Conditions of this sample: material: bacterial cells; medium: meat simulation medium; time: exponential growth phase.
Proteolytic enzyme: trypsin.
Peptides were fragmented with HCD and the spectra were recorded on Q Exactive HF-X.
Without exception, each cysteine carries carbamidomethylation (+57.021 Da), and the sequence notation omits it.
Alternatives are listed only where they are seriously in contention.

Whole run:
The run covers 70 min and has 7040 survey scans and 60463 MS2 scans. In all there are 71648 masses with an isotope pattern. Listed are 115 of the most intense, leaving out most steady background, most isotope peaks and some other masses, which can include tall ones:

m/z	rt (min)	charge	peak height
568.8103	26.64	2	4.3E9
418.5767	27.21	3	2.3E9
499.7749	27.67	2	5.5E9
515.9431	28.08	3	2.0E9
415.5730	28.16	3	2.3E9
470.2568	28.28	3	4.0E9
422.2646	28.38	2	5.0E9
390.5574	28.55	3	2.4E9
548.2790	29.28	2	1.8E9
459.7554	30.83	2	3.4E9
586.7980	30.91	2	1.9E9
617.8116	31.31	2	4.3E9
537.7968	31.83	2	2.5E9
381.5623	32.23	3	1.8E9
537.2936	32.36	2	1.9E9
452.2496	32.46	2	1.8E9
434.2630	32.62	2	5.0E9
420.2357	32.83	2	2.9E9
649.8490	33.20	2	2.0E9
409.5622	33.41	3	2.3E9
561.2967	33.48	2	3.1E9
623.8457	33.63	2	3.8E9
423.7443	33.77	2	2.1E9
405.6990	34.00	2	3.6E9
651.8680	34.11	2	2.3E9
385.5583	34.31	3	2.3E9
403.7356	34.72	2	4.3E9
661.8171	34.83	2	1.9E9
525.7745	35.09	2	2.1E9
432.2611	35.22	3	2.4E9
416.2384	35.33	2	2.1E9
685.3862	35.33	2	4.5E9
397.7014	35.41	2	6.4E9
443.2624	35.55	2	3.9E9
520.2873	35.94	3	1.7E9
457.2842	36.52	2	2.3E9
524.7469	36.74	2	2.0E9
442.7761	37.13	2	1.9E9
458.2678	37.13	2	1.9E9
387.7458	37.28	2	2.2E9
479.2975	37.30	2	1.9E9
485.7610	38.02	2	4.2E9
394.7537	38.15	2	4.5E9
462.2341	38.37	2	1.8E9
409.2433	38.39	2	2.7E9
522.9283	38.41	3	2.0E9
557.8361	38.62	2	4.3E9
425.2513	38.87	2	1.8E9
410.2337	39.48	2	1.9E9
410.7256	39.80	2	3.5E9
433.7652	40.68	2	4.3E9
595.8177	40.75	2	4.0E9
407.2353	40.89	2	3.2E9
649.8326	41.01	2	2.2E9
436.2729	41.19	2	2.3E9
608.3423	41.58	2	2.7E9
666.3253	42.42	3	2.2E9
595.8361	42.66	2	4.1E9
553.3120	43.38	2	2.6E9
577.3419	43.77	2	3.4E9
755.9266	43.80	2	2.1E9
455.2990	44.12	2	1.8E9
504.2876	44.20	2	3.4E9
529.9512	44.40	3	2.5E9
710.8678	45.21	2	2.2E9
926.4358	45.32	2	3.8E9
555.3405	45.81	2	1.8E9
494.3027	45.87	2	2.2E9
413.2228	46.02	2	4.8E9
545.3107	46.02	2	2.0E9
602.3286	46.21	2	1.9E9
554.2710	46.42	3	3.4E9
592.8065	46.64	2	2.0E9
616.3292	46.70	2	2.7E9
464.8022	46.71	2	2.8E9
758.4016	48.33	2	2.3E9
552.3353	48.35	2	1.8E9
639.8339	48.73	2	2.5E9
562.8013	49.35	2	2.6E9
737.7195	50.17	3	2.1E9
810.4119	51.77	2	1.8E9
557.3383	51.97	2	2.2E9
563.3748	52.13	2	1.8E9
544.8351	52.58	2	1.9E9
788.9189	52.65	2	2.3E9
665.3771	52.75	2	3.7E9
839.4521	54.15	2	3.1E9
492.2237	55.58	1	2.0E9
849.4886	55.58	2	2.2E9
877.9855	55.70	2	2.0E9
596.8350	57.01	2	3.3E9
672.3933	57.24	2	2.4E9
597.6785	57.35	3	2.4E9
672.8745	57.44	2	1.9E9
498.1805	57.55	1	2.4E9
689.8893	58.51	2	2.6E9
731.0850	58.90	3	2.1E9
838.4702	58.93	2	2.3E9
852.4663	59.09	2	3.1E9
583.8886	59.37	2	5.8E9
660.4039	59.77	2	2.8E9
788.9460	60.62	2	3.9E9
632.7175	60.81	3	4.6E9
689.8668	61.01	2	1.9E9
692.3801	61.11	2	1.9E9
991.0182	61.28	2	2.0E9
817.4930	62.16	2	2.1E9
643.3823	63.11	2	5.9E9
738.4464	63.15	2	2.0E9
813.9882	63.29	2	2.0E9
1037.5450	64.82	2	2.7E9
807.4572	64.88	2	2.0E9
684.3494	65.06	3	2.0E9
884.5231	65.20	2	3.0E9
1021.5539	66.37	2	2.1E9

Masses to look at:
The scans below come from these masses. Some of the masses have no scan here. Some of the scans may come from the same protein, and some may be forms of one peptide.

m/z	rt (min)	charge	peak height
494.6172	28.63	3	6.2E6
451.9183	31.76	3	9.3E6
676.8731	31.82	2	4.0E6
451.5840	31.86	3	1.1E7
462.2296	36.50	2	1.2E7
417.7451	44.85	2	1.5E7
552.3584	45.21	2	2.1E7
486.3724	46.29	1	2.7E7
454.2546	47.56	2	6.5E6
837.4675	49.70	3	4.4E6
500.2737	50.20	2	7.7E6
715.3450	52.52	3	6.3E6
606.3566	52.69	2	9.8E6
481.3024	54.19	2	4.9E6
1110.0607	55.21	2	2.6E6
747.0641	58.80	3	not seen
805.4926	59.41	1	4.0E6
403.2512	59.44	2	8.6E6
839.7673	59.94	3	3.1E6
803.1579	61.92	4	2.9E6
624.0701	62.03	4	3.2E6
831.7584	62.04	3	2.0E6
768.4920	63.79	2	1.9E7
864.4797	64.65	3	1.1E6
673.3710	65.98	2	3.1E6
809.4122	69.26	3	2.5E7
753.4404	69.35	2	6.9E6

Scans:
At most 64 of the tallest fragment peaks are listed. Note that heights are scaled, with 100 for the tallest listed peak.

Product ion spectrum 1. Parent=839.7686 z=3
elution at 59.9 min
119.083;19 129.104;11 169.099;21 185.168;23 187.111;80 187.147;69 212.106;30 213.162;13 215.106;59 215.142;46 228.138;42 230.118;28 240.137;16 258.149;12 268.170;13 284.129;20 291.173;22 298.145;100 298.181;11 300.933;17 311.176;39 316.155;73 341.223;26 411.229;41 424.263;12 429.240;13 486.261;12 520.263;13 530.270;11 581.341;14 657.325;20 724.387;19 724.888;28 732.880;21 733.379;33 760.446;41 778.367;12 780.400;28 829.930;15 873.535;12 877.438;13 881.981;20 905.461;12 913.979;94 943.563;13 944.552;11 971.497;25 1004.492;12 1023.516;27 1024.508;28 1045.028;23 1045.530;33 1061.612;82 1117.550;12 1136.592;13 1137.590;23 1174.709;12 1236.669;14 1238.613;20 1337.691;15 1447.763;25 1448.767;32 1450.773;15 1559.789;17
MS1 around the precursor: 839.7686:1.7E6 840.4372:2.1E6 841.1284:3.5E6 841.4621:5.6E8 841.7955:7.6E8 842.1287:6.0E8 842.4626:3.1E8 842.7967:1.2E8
Fragment annotation: b3-18 at 298.145, y17^2 at 913.979, a2 at 187.111, b3 at 316.155, b2 at 215.106, int AVG at 228.138, b4-18 at 411.229, y19^2+i at 1045.530, y14^2 at 780.400, int NLL at 341.223, y18^2 at 971.497, y19^2 at 1045.028, y5 at 657.325, int DPA at 284.129, y17-64^2 at 881.981, y14 at 1559.789, int VGT-18 at 240.137, y15^2 at 829.930, int PAV at 268.170, y4 at 520.263, b4 at 429.240, int VGT at 258.149, y17-17^2 at 905.461, y1-18 at 129.104
Hits:
#1 DVTIFDPAVGTGNLLM[+15.9949]TVHNQMK [good]
Source protein: Class I SAM-dependent methyltransferase (BTBSAS_10280, A0A1D2LXR1)

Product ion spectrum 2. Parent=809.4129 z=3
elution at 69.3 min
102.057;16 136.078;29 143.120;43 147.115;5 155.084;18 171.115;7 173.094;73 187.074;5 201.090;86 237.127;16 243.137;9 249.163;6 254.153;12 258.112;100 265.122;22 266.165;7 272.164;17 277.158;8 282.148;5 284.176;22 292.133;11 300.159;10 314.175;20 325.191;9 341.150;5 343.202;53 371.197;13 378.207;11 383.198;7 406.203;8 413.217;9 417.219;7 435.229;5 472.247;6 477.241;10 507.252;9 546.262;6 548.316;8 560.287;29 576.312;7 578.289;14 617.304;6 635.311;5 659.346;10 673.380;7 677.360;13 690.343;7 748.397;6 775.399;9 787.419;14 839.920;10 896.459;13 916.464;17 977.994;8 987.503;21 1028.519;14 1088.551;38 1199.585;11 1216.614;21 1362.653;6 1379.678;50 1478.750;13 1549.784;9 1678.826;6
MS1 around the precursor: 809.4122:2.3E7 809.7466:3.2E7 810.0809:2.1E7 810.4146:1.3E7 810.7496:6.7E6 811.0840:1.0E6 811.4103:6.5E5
Fragment annotation: b3 at 258.112, b2 at 201.090, a2 at 173.094, a4 at 343.202, y11 at 1379.678, int GI-28 at 143.120, y9 at 1088.551, y4 at 560.287, Y immonium at 136.078, int TY at 265.122, y2 at 284.176, y8 at 987.503, y10 at 1216.614, int LEA at 314.175, int GIT at 272.164, y7 at 916.464, int TY-28 at 237.127, E immonium at 102.057, y17^2 at 1028.519, y6 at 787.419, y12 at 1478.750, y15^2 at 896.459, b4 at 371.197, int GIT-18 at 254.153, int YQ at 292.133, y10-17 at 1199.585, int ITY at 378.207, y14^2 at 839.920, int EGI at 300.159, int YLEA at 477.241, y3 at 413.217, y13 at 1549.784, int LE at 243.137, y13^2 at 775.399, int TYLE at 507.252, int YLE at 406.203, y16^2 at 977.994, int YL at 277.158, y5 at 673.380, int GI at 171.115, y11^2 at 690.343, y2-18 at 266.165, int YL-28 at 249.163, y11-17 at 1362.653, b5 at 472.247, b7 at 748.397, y14 at 1678.826, b6-18 at 617.304, int EGI-18 at 282.148, b6 at 635.311, int GITY at 435.229, int EG at 187.074, y1 at 147.115
Hits:
#1 AEGITYLEAVYQTAENIFEHK [firm]
Source protein: Class I SAM-dependent methyltransferase (BTBSAS_10280, A0A1D2LXR1)

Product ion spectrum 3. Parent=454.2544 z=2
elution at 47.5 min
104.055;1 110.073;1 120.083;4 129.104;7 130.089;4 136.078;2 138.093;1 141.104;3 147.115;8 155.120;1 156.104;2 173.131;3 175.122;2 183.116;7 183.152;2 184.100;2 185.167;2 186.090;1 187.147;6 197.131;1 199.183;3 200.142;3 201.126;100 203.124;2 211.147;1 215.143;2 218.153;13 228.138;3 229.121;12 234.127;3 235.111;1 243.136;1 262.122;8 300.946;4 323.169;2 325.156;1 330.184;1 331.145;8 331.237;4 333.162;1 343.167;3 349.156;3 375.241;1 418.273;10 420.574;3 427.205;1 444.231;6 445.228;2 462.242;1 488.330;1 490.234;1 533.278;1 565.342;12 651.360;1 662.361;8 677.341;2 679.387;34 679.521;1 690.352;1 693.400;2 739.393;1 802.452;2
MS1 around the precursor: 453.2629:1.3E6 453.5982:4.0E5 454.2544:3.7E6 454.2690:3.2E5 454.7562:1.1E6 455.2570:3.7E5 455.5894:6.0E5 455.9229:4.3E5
Fragment annotation: a2 at 201.126, y6 at 679.387, y2 at 218.153, b2 at 229.121, y5 at 565.342, y4 at 418.273, y1 at 147.115, int NFS-18 at 331.145, int NF at 262.122, y6-17 at 662.361, y1-18 at 129.104, F immonium at 120.083, y1-17 at 130.089, y3 at 331.237, int LN at 228.138, b3 at 343.167, int NFS at 349.156, int NF-28 at 234.127, y2-18 at 200.142, b6 at 690.352, b4 at 490.234, int FS at 235.111, a4 at 462.242, b3-18 at 325.156
Hits:
#1 DLNFSIAK [firm]
Source protein: Cobalt ABC transporter ATP-binding protein (CNY62_07715, A0A1D2LWQ2)

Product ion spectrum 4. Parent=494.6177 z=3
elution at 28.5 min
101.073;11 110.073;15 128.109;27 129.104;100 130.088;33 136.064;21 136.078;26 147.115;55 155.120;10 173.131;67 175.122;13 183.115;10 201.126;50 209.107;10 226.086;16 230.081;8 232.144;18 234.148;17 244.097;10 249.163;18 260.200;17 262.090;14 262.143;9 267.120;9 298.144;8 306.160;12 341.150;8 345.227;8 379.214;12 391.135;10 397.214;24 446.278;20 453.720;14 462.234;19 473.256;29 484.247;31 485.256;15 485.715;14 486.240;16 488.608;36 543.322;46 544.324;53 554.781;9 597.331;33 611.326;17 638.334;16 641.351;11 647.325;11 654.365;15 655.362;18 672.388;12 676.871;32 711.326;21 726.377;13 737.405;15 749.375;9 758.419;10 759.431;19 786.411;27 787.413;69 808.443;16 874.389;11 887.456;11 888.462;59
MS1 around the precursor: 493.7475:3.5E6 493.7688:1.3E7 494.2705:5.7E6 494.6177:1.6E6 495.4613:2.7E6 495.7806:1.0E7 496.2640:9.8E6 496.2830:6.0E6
Fragment annotation: y1-18 at 129.104, y1 at 147.115, precursor-17^3 at 488.608, y1-17 at 130.088, y12^2 at 676.871, y2 at 260.200, b11^2 at 611.326, y11^2 at 641.351, b2-17 at 183.115, b10^2 at 554.781, b3-17 at 298.144
Hits:
#1 KADNAPEREPILK isolated at M+1 [good]
Source protein: Cobalt ABC transporter ATP-binding protein (CNY62_07715, A0A1D2LWQ2)

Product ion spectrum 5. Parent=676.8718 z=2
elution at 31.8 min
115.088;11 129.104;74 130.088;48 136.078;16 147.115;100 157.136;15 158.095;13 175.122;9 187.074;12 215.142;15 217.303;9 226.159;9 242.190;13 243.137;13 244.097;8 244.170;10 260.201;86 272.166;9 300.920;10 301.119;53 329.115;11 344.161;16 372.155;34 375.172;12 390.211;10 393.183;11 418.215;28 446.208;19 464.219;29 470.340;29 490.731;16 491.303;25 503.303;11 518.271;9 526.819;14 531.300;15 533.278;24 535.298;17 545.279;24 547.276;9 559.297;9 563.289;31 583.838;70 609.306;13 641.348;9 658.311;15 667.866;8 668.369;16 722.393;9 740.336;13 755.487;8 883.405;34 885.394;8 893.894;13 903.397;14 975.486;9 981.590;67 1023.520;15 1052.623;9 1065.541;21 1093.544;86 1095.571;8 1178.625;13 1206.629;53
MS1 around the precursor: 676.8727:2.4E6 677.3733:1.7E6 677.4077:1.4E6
Fragment annotation: y1 at 147.115, b10 at 1093.544, y2 at 260.201, y1-18 at 129.104, y10^2 at 583.838, y8 at 981.590, b3 at 301.119, b11 at 1206.629, y1-17 at 130.088, b8 at 883.405, b4 at 372.155, y4 at 470.340, y8^2 at 491.303, a10 at 1065.541, b9^2 at 490.731, a4 at 344.161, y9^2 at 526.819, int PEREP at 609.306, y2-18 at 242.190, b2 at 187.074, y11^2 at 641.348, int PEREPI at 722.393, y9 at 1052.623, b10^2 at 547.276, y6 at 755.487, precursor-18^2 at 667.866
Hits:
#1 ADNAPEREPILK [firm]
Source protein: Cobalt ABC transporter ATP-binding protein (CNY62_07715, A0A1D2LWQ2)

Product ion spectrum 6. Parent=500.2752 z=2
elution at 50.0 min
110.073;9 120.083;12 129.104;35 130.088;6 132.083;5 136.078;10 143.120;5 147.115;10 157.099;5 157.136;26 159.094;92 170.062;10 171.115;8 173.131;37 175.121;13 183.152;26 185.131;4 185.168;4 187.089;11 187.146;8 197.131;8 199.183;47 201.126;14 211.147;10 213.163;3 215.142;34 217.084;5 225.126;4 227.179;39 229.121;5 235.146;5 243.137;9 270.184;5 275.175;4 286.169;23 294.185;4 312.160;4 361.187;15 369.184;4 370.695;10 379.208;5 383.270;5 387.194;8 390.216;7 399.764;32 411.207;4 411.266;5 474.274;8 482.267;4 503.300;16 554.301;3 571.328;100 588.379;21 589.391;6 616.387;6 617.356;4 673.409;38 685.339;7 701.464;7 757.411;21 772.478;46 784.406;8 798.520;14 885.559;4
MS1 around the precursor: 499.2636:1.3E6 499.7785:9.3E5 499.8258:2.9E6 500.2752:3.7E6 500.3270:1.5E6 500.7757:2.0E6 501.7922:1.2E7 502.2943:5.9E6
Fragment annotation: y5 at 571.328, W immonium at 159.094, a2 at 215.142, y5^2 at 286.169, y6 at 757.411, y3 at 361.187, y1 at 175.121, y6-17^2 at 370.695, b2 at 243.137, y4 at 474.274, y6^2 at 379.208, b3-18 at 411.207, b2-18 at 225.126, y5-17 at 554.301
Hits:
#1 ELWPIGER [firm]
Source protein: Cobalt ABC transporter ATP-binding protein (CNY62_07715, A0A1D2LWQ2)
Looks chimeric with: ILVGILTNR [z=2] - b2 at 227.179, b4 at 383.270, y3 at 390.216, y4 at 503.300, y5 at 616.387, y6 at 673.409, y7 at 772.478, y8 at 885.559

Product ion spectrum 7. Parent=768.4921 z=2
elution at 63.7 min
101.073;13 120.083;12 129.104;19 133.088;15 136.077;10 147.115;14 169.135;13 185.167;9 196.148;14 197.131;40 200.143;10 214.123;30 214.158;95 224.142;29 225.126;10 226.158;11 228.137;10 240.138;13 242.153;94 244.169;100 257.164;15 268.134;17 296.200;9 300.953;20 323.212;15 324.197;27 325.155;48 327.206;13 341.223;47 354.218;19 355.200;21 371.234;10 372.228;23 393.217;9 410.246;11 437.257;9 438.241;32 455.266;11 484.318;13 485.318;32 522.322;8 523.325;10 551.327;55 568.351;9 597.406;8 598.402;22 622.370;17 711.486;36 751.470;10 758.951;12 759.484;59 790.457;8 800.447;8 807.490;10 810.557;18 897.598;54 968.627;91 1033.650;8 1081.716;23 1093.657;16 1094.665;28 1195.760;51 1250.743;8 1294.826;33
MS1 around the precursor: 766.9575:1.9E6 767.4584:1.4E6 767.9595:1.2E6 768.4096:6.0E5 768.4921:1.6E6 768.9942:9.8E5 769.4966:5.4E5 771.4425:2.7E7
Fragment annotation: y2 at 244.169, a2 at 214.158, b2 at 242.153, y9 at 968.627, precursor-18^2 at 759.484, b5-17 at 551.327, y8 at 897.598, y11 at 1195.760, b3 at 341.223, y6 at 711.486, y12 at 1294.826, b4-17 at 438.241, y4 at 485.318, int VN at 214.123, b2-18 at 224.142, b3-17 at 324.197, y10 at 1081.716, y3 at 372.228, y5 at 598.402, y3-17 at 355.200, y3-18 at 354.218, y1-18 at 129.104, y7 at 810.557, b6-17 at 622.370, b3-18 at 323.212, y1 at 147.115, a1 at 101.073, int LVN at 327.206, y2-18 at 226.158, b4 at 455.266, int LASV at 371.234, int NL at 228.137, b8-18 at 807.490, int NL-28 at 200.143, b2-17 at 225.126, b5 at 568.351, b4-18 at 437.257, b10-18 at 1033.650
Hits:
#1 QLVNLASVLILQPK [firm]
Source protein: Cobalt ABC transporter ATP-binding protein (CNY62_07715, A0A1D2LWQ2)

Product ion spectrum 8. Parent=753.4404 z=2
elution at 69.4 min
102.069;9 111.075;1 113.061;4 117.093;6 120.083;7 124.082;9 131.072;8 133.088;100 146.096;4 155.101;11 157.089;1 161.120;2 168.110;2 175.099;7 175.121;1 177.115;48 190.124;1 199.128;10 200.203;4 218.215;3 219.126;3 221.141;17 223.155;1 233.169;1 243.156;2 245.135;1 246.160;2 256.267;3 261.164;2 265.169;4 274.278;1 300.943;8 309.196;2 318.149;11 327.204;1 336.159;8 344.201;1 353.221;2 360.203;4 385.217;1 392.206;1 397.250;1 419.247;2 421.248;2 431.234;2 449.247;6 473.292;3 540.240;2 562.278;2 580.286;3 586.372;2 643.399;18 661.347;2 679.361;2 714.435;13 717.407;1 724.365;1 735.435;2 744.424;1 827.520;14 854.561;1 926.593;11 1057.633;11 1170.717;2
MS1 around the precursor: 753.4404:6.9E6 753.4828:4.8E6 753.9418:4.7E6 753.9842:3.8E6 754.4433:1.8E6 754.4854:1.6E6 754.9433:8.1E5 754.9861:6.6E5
Fragment annotation: y6 at 643.399, y8 at 827.520, y7 at 714.435, y9 at 926.593, y10 at 1057.633, b3-18 at 318.149, b3 at 336.159, F immonium at 120.083, b4 at 449.247, y3 at 360.203, y4 at 473.292, b5 at 580.286, y11 at 1170.717, b6 at 679.361, b5-18 at 562.278, y5 at 586.372, b6-18 at 661.347, b4-18 at 431.234, a4 at 421.248, y2 at 246.160, int FLM at 392.206, y1 at 175.121, precursor-18^2 at 744.424
Hits:
#1 STFLMVLAGLLNAR [firm]
Source protein: Cobalt ABC transporter ATP-binding protein (CNY62_07715, A0A1D2LWQ2)

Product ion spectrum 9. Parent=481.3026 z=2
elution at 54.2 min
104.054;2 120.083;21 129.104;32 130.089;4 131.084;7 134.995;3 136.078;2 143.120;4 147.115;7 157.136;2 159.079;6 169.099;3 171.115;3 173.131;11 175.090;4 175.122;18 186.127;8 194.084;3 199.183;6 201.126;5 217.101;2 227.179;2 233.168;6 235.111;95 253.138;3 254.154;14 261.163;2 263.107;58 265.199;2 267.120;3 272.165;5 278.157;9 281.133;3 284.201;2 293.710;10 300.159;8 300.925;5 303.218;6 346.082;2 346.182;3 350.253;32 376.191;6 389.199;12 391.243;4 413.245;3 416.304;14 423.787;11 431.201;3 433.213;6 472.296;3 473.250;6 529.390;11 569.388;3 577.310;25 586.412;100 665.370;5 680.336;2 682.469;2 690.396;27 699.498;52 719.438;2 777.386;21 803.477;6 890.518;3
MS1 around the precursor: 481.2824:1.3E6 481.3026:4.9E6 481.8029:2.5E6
Fragment annotation: y5 at 586.412, a2 at 235.111, b2 at 263.107, y6 at 699.498, y6^2 at 350.253, F immonium at 120.083, y1 at 175.122, y3 at 416.304, y7^2 at 423.787, y4 at 529.390, y5^2 at 293.710, b3 at 376.191, b4 at 433.213, int FL-28 at 233.168, y2 at 303.218, int LL-28 at 199.183, int LG-28 at 143.120, int LG at 171.115, precursor-18^2 at 472.296, y5-17 at 569.388, int LL at 227.179, int LGL at 284.201, y6-17 at 682.469, int FL at 261.163, y4^2 at 265.199
Hits:
#1 DFLGLLKR [firm]
Source protein: Cobalt ABC transporter ATP-binding protein (CNY62_07715, A0A1D2LWQ2)

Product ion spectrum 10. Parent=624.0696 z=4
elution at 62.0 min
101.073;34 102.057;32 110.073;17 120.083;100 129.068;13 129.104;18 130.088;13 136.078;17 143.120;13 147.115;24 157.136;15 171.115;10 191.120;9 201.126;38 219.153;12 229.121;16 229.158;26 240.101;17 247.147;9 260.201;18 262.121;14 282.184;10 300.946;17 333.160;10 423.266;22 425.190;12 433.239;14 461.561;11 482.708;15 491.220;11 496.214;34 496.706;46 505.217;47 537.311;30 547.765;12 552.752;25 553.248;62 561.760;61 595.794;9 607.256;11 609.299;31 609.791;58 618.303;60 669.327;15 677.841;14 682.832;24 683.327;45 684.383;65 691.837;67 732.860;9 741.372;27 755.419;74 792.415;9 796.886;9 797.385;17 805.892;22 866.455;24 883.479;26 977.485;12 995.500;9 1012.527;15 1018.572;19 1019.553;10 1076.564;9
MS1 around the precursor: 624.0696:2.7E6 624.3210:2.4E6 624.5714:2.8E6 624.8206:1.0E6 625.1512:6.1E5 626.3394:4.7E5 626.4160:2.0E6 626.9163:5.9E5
Fragment annotation: F immonium at 120.083, y6 at 755.419, b12^2 at 691.837, y5 at 684.383, b10-17^2 at 553.248, b10^2 at 561.760, b11^2 at 618.303, b11-17^2 at 609.791, b9^2 at 505.217, b9-17^2 at 496.706, b12-17^2 at 683.327, int VE-28 at 201.126, a1 at 101.073, b9-18^2 at 496.214, E immonium at 102.057, b11-18^2 at 609.299, y4 at 537.311, b13^2 at 741.372, y7 at 883.479, b10-18^2 at 552.752, b12-18^2 at 682.832, y7-17 at 866.455, y1 at 147.115, y3 at 423.266, b14^2 at 805.892, y1-18 at 129.104, y2 at 260.201, b14-17^2 at 797.385, Y immonium at 136.078, H immonium at 110.073, int VE at 229.121, y8 at 1012.527, int FN at 262.121, y1-17 at 130.088, int FV-28 at 219.153, int FNY at 425.190, b12^3 at 461.561, int AFN at 333.160, y8-17 at 995.500, b13-17^2 at 732.860, b14-18^2 at 796.886, int FV at 247.147
Hits:
#1 QDEGHSFAHLLFVEQAFNYLK [firm]
Source protein: Class I SAM-dependent methyltransferase (BTBSAS_10280, A0A1D2LXR1)

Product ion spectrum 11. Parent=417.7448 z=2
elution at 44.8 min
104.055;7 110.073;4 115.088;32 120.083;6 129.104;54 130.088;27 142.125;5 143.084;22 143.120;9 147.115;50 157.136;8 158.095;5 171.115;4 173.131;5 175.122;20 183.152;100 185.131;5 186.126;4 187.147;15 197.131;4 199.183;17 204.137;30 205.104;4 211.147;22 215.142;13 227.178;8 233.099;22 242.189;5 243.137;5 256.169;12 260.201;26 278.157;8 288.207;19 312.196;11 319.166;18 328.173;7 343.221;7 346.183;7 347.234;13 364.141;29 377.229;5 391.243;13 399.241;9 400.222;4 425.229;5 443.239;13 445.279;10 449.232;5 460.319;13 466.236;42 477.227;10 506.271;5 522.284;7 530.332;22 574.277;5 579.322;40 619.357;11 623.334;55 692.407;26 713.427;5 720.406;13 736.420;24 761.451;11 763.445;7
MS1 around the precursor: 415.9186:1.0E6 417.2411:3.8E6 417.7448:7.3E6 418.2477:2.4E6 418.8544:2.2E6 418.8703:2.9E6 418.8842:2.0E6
Fragment annotation: y1-18 at 129.104, y1 at 147.115, y4 at 466.236, y5 at 579.322, a2 at 115.088, y2 at 204.137, y1-17 at 130.088, y6 at 692.407, b2 at 143.084, y3 at 319.166, b3 at 256.169, y7 at 763.445, F immonium at 120.083, y2-18 at 186.126
Hits:
#1 AALLFDGK [firm]
Source protein: Cobalt ABC transporter ATP-binding protein (CNY62_07715, A0A1D2LWQ2)

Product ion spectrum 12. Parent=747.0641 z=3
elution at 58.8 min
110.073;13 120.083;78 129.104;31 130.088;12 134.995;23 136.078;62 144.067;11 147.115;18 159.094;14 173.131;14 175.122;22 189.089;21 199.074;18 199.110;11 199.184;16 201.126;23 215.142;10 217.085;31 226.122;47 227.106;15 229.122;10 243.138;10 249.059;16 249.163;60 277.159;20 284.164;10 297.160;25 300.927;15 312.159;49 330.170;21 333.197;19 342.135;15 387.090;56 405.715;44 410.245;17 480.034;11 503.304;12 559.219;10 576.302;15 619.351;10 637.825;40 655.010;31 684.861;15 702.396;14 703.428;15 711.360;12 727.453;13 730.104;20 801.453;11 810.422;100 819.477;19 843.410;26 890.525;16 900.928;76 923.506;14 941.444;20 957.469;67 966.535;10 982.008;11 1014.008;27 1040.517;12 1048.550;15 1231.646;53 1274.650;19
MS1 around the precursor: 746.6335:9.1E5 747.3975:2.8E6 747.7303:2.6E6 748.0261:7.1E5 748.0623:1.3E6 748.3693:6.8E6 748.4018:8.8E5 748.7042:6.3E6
Fragment annotation: y7 at 810.422, Y immonium at 136.078, a2 at 249.163, y7^2 at 405.715, y17^3 at 655.010, y1-18 at 129.104, int PQA at 297.160, b2 at 277.159, y1 at 147.115, int LPQA at 410.245, y5 at 576.302, W immonium at 159.094, y8 at 923.506, H immonium at 110.073, y1-17 at 130.088, y17^2 at 982.008
Hits:
#1 YLPQALTWEDVIPHVENSK [good]
Source protein: Cobalt ABC transporter ATP-binding protein (CNY62_07715, A0A1D2LWQ2)
Looks chimeric with: DKLYVTVFPEDTESIAVWK [z=3] - y2 at 333.197, y4 at 503.304, b5 at 619.351, y6 at 703.428, b7 at 819.477, y9 at 1048.550, y11 at 1274.650

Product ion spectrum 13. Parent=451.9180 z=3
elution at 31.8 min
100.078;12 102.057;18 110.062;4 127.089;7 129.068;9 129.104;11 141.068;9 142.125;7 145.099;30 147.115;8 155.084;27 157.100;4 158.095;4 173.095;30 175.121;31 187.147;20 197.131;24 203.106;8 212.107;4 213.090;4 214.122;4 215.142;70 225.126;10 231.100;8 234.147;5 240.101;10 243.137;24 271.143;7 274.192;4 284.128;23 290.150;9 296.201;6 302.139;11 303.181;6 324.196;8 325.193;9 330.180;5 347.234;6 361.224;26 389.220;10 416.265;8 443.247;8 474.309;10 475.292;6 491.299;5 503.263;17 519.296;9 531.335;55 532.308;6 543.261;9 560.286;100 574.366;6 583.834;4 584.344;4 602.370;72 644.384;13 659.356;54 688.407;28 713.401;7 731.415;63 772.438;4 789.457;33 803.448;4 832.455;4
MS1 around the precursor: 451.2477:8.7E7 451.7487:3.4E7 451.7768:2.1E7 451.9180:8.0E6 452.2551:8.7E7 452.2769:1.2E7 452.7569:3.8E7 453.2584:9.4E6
Fragment annotation: none
Hits: no reliable match

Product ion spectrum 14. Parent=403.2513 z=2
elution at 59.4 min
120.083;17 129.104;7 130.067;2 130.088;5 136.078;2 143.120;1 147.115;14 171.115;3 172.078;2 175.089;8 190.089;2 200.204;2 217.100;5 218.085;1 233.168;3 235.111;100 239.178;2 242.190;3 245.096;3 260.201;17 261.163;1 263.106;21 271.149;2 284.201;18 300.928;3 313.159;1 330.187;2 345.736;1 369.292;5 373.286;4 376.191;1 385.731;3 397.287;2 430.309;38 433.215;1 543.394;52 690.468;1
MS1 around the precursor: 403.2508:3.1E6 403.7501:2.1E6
Against scan 9, this peptide measures about 156.10 Da lighter. Recurring here: that scan's b2, b3 and b4. Moved by the same mass: scan 9's y2 to 147.115 (y1 here), y3 to 260.201 (y2 here), y4 to 373.286 (y3 here), y5 to 430.309 (y4 here), y6 to 543.394 (y5 here).
Fragment annotation: a2 at 235.111, y5 at 543.394, y4 at 430.309, b2 at 263.106, int LGL at 284.201, F immonium at 120.083, y2 at 260.201, y1 at 147.115, y1-18 at 129.104, y1-17 at 130.088, y3 at 373.286, b2-18 at 245.096, int FL-28 at 233.168, y2-18 at 242.190, int LG at 171.115, int LGLL at 397.287, b4 at 433.215, y6 at 690.468, int LG-28 at 143.120, y6^2 at 345.736, b3 at 376.191, int FL at 261.163
Hits:
#1 DFLGLLK [firm]
Source protein: Cobalt ABC transporter ATP-binding protein (CNY62_07715, A0A1D2LWQ2)

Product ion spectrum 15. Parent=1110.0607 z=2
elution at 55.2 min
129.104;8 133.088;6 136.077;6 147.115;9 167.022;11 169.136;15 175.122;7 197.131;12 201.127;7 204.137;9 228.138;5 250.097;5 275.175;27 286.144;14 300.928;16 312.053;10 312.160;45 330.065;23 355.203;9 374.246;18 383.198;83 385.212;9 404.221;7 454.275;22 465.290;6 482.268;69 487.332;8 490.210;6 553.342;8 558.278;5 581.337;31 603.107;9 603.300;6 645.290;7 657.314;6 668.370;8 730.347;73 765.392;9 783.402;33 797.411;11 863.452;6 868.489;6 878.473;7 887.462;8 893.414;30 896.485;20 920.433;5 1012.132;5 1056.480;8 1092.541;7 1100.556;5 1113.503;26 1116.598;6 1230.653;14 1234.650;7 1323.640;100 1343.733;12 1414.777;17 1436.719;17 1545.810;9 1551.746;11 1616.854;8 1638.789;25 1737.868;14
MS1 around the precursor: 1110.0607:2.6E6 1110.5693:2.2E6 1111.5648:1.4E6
Fragment annotation: y12 at 1323.640, b4 at 383.198, y7 at 730.347, b5 at 482.268, b3 at 312.160, b8 at 783.402, b6 at 581.337, y8 at 893.414, y3 at 275.175, y10 at 1113.503, y15 at 1638.789, a5 at 454.275, b9 at 896.485, y13 at 1436.719, a2 at 169.136, y16 at 1737.868, int VDA at 286.144, b2 at 197.131, y14 at 1551.746, y1 at 147.115, b8-18 at 765.392, int VDAV at 385.212, a4 at 355.203, b7 at 668.370, a6 at 553.342, y1-18 at 129.104, y9 at 1056.480, y4 at 404.221, b9-18 at 878.473, y2-17 at 201.127, Y immonium at 136.077, a9 at 868.489
Hits:
#1 PVDAVVSDLPIGYYPNDEGAK [firm]
Source protein: Class I SAM-dependent methyltransferase (BTBSAS_10280, A0A1D2LXR1)

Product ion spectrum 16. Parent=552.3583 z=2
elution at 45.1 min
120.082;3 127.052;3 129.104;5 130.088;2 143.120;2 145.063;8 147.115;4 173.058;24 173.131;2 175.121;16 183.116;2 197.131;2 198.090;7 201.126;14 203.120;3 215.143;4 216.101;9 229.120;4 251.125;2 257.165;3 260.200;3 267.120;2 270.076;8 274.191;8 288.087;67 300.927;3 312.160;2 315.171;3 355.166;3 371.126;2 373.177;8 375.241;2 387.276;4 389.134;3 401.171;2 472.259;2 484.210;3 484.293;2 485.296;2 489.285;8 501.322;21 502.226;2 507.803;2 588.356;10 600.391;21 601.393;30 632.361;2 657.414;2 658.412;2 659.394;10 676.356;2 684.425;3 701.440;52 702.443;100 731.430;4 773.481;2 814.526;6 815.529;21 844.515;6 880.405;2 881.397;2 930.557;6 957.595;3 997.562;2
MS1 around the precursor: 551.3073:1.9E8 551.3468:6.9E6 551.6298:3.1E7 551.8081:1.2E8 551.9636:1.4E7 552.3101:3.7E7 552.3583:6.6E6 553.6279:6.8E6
Fragment annotation: b7 at 844.515, y1-18 at 129.104, y1 at 147.115, b6 at 731.430, y2 at 260.200, b8 at 957.595, y1-17 at 130.088, b5 at 632.361
Hits:
#1 RAYQLVLLK [good]
Source protein: Class I SAM-dependent methyltransferase (BTBSAS_10280, A0A1D2LXR1)
Looks chimeric with: DGDITVNIVR [z=2] - b2 at 173.058, y1 at 175.121, y2 at 274.191, b3 at 288.087, y3 at 387.276, b4 at 401.171, y4 at 501.322, y5 at 600.391, y6 at 701.440, y7 at 814.526

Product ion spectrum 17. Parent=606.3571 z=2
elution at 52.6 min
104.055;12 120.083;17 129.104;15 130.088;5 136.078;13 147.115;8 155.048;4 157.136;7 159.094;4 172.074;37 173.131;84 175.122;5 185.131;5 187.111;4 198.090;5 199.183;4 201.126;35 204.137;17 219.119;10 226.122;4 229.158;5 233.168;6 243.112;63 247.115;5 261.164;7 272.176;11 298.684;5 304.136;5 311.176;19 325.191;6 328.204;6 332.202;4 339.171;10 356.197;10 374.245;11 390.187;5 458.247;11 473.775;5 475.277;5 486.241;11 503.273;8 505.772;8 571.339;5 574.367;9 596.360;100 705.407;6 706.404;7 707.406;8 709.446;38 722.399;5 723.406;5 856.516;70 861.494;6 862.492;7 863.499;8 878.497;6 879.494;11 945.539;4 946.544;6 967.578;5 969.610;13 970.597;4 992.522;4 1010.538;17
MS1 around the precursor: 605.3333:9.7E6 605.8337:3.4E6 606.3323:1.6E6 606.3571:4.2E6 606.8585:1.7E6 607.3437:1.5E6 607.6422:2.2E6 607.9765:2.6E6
Fragment annotation: y5 at 596.360, y7 at 856.516, b3 at 243.112, y6 at 709.446, b2 at 172.074, F immonium at 120.083, y8 at 969.610, b5-17 at 486.241, y2 at 272.176, b4-17 at 339.171, b4 at 356.197, b5 at 503.273, int AL-28 at 157.136, int LF at 261.164, a4 at 328.204, int PQV at 325.191, int LF-28 at 233.168, a5 at 475.277, y1 at 175.122, int AL at 185.131, y5^2 at 298.684, int PQ at 226.122, int ALF at 332.202, b2-17 at 155.048
Hits:
#1 GNALFIPQVPR [firm]
Source protein: Cobalt ABC transporter ATP-binding protein (CNY62_07715, A0A1D2LWQ2)
Looks chimeric with: SIM[+15.9949]GVMSLGIGK [z=2] - y1 at 147.115, b2 at 201.126, y2 at 204.137, y4 at 374.245, y6 at 574.367, y7 at 705.407, y9 at 861.494

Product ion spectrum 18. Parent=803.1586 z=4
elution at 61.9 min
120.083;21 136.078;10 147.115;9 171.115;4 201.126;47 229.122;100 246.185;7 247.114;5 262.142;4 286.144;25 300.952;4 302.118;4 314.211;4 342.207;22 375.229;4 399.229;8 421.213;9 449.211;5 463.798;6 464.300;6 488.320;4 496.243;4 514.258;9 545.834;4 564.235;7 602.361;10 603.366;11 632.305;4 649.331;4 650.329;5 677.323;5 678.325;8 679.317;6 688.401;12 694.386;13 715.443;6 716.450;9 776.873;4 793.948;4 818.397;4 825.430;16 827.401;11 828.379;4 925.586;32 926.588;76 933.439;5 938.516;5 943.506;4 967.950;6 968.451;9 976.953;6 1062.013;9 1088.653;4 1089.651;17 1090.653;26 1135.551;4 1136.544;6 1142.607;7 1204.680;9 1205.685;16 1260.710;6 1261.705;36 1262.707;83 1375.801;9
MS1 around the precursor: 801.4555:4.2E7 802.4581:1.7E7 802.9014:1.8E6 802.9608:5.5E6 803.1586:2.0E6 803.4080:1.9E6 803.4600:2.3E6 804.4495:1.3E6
Fragment annotation: F immonium at 120.083, y7 at 825.430, y6 at 694.386, b14^2 at 827.401, Y immonium at 136.078, y1 at 147.115, b19^2 at 1062.013, b17-17^2 at 968.451, y10 at 1142.607, b17-18^2 at 967.950, b17^2 at 976.953, y8 at 938.516, b16^2 at 933.439, b14-18^2 at 818.397, b20^2 at 1135.551, b13^2 at 776.873, b2 at 171.115, y2 at 262.142
Hits:
#1 GLREDEIQTNHQMTPDSIGFIMGYLVDK isolated at M+2 [good]
Source protein: Class I SAM-dependent methyltransferase (BTBSAS_10280, A0A1D2LXR1)

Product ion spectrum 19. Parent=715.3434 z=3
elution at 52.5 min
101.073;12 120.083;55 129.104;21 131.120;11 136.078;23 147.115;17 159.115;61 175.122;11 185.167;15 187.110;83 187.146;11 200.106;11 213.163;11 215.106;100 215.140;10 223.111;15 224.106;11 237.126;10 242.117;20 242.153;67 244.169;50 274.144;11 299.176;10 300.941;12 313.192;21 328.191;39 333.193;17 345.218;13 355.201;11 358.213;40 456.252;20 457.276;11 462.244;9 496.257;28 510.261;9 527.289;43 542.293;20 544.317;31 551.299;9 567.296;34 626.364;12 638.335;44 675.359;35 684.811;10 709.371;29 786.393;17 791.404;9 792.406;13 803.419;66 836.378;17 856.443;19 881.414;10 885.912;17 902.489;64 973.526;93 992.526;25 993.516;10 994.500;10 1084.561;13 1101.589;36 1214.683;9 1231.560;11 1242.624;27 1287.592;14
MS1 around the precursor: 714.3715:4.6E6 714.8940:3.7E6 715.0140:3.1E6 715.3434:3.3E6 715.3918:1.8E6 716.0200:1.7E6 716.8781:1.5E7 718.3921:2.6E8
Fragment annotation: F immonium at 120.083, y6 at 638.335, y5 at 567.296, y7 at 709.371, y4 at 496.257, Y immonium at 136.078, b3-18 at 242.117, y8 at 856.443, y3 at 333.193, y16^2 at 885.912, y15^2 at 836.378, b12 at 1287.592, b4-18 at 355.201, y1 at 175.122, y11 at 1231.560, y12^2 at 684.811
Hits:
#1 GTTLVMATHDMEFAAAYGTR isolated at M+1 [fair]
#2 GTTIVMATHDMEFAAAYGTR isolated at M+1 [speculative]
Source protein: Cobalt ABC transporter ATP-binding protein (CNY62_07715, A0A1D2LWQ2)

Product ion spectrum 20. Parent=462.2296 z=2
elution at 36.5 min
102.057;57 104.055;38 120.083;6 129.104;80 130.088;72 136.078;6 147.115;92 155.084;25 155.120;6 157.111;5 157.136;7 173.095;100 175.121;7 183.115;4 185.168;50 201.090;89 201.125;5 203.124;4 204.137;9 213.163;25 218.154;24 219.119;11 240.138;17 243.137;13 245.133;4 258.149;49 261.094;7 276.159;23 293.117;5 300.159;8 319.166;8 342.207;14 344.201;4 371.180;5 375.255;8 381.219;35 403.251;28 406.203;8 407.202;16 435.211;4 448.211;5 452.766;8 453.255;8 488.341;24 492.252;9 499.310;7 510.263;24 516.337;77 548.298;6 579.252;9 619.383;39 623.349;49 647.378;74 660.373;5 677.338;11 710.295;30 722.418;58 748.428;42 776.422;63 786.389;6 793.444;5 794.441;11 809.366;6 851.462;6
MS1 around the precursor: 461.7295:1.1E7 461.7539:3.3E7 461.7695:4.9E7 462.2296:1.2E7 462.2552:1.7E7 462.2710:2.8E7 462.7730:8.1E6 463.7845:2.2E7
Fragment annotation: y1 at 147.115, y1-18 at 129.104, y1-17 at 130.088, E immonium at 102.057, a2 at 185.168, M immonium at 104.055, y6 at 710.295, b2 at 213.163, y2 at 204.137, y5 at 579.252, y3 at 319.166, y7 at 809.366, y4 at 448.211, b3 at 344.201
Hits:
#1 LVMMEDGK isolated at M+1 [firm]
Source protein: Cobalt ABC transporter ATP-binding protein (CNY62_07715, A0A1D2LWQ2)

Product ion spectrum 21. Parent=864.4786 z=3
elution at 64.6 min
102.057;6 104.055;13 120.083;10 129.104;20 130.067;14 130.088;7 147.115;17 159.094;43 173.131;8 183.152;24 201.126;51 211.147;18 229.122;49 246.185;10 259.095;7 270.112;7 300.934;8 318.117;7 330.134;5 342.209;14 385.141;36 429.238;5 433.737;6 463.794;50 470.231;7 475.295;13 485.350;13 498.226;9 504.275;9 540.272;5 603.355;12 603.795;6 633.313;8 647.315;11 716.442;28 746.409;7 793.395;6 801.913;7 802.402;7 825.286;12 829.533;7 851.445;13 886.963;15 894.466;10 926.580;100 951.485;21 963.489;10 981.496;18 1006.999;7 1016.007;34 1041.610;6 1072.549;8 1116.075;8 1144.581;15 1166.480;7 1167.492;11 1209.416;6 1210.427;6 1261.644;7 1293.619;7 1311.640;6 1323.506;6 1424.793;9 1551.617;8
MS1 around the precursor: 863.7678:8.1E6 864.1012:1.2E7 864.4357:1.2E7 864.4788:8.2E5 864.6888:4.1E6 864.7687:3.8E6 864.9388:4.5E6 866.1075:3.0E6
Fragment annotation: y8 at 926.580, y8^2 at 463.794, y1-18 at 129.104, y1 at 147.115, y4 at 485.350, F immonium at 120.083, y1-17 at 130.088, y9 at 1041.610, E immonium at 102.057
Hits:
#1 SKDIQFEALFEQLDQAIEPLKK isolated at M+1 [tentative]
Source protein: Class I SAM-dependent methyltransferase (BTBSAS_10280, A0A1D2LXR1), if the peptide is right

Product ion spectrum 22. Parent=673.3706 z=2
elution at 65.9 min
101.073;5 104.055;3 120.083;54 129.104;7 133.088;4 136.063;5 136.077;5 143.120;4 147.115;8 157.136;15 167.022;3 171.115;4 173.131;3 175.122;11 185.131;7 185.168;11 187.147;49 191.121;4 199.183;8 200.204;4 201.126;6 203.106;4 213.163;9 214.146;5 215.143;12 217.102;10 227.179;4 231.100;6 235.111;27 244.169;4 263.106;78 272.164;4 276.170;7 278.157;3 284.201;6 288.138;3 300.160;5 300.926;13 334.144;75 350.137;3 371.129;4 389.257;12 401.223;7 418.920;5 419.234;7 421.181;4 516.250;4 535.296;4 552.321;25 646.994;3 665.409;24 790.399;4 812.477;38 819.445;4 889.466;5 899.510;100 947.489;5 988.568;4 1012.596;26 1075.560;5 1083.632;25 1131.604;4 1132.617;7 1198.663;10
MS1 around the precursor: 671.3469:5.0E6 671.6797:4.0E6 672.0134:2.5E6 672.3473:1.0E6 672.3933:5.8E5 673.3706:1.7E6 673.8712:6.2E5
Fragment annotation: y7 at 899.510, b2 at 263.106, b3 at 334.144, F immonium at 120.083, int LT-28 at 187.147, y6 at 812.477, a2 at 235.111, y8 at 1012.596, y9 at 1083.632, y4 at 552.321, y5 at 665.409, int AL-28 at 157.136, int LT at 215.143, y3 at 389.257, y1 at 175.122, y10 at 1198.663, int AL at 185.131, y2 at 276.170, int ALSF at 419.234, int LS at 201.126, Y immonium at 136.077, int DAL at 300.160, int ALS at 272.164, b5-18 at 516.250, y4-17 at 535.296, int LS-28 at 173.131
Hits:
#1 FDALSFLYLTR [firm]
Source protein: Homoserine O-acetyltransferase (metX, A0A2X0QEB0)

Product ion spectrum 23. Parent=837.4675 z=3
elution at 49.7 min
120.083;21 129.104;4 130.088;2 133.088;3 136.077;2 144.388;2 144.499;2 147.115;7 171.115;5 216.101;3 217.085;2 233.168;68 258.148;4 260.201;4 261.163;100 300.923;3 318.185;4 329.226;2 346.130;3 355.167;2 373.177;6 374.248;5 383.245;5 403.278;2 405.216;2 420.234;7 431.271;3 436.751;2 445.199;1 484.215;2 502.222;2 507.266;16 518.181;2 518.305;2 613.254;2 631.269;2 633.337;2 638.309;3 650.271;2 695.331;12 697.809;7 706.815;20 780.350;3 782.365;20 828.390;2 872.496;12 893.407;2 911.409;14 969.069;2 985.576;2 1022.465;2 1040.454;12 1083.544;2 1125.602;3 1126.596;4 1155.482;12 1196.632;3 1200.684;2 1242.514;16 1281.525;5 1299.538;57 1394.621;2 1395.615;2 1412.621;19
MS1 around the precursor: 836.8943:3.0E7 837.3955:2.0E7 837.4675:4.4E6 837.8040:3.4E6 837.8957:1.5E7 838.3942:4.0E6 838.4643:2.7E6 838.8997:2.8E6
Fragment annotation: y8 at 872.496, y1 at 147.115, y1-18 at 129.104, b3 at 346.130, b11 at 1196.632, y11 at 1200.684, y3-17 at 329.226, y1-17 at 130.088, b2 at 217.085, y8^2 at 436.751, b10 at 1083.544, y18^2 at 969.069, y9 at 985.576, b4 at 445.199
Hits:
#1 SEEVQPAKDVLISQLPNLSDAKK isolated at M+1 [good]
Source protein: Class I SAM-dependent methyltransferase (BTBSAS_10280, A0A1D2LXR1)

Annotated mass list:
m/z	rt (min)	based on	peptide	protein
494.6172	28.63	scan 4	KADNAPEREPILK isolated at M+1	Cobalt ABC transporter ATP-binding protein (A0A1D2LWQ2)
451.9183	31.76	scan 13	unassigned	-
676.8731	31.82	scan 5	ADNAPEREPILK	Cobalt ABC transporter ATP-binding protein (A0A1D2LWQ2)
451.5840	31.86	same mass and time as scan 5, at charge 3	ADNAPEREPILK	Cobalt ABC transporter ATP-binding protein (A0A1D2LWQ2)
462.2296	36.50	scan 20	LVMMEDGK isolated at M+1	Cobalt ABC transporter ATP-binding protein (A0A1D2LWQ2)
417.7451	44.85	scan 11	AALLFDGK	Cobalt ABC transporter ATP-binding protein (A0A1D2LWQ2)
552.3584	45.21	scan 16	RAYQLVLLK	Class I SAM-dependent methyltransferase (A0A1D2LXR1)
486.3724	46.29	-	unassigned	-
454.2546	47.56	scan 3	DLNFSIAK	Cobalt ABC transporter ATP-binding protein (A0A1D2LWQ2)
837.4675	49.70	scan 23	SEEVQPAKDVLISQLPNLSDAKK isolated at M+1	Class I SAM-dependent methyltransferase (A0A1D2LXR1)
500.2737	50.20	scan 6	ELWPIGER	Cobalt ABC transporter ATP-binding protein (A0A1D2LWQ2)
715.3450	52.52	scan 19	GTTLVMATHDMEFAAAYGTR isolated at M+1 (I or L uncertain)	Cobalt ABC transporter ATP-binding protein (A0A1D2LWQ2)
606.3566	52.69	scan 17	GNALFIPQVPR	Cobalt ABC transporter ATP-binding protein (A0A1D2LWQ2)
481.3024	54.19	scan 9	DFLGLLKR	Cobalt ABC transporter ATP-binding protein (A0A1D2LWQ2)
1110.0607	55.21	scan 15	PVDAVVSDLPIGYYPNDEGAK	Class I SAM-dependent methyltransferase (A0A1D2LXR1)
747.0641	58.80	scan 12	YLPQALTWEDVIPHVENSK	Cobalt ABC transporter ATP-binding protein (A0A1D2LWQ2)
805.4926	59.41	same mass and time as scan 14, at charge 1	DFLGLLK	Cobalt ABC transporter ATP-binding protein (A0A1D2LWQ2)
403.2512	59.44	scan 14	DFLGLLK	Cobalt ABC transporter ATP-binding protein (A0A1D2LWQ2)
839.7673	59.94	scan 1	DVTIFDPAVGTGNLLM[+15.9949]TVHNQMK	Class I SAM-dependent methyltransferase (A0A1D2LXR1)
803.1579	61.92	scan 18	GLREDEIQTNHQMTPDSIGFIMGYLVDK isolated at M+2	Class I SAM-dependent methyltransferase (A0A1D2LXR1)
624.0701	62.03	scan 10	QDEGHSFAHLLFVEQAFNYLK	Class I SAM-dependent methyltransferase (A0A1D2LXR1)
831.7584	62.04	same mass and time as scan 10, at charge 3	QDEGHSFAHLLFVEQAFNYLK	Class I SAM-dependent methyltransferase (A0A1D2LXR1)
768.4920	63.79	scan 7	QLVNLASVLILQPK	Cobalt ABC transporter ATP-binding protein (A0A1D2LWQ2)
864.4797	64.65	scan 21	SKDIQFEALFEQLDQAIEPLKK isolated at M+1 (uncertain)	Class I SAM-dependent methyltransferase (A0A1D2LXR1), if the peptide is right
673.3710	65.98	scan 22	FDALSFLYLTR	metX
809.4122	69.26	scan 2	AEGITYLEAVYQTAENIFEHK	Class I SAM-dependent methyltransferase (A0A1D2LXR1)
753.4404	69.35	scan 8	STFLMVLAGLLNAR	Cobalt ABC transporter ATP-binding protein (A0A1D2LWQ2)

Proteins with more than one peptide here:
- Scans 1, 2, 10, 15, 16, 18 and 23: 7 peptides of Class I SAM-dependent methyltransferase (BTBSAS_10280, A0A1D2LXR1). These scans cover residues 24-44, 77-113, 120-142, 188-208, 214-234 and 293-315 of its 330 residues. Scan 21 may belong here too.
- Scans 3, 4, 5, 6, 7, 8, 9, 11, 12, 14, 17, 19 and 20: 13 peptides of Cobalt ABC transporter ATP-binding protein (CNY62_07715, A0A1D2LWQ2). These scans cover residues 55-62, 149-162, 180-187, 213-220, 239-249, 282-294, 312-319, 334-347, 475-502 and 530-548 of its 551 residues.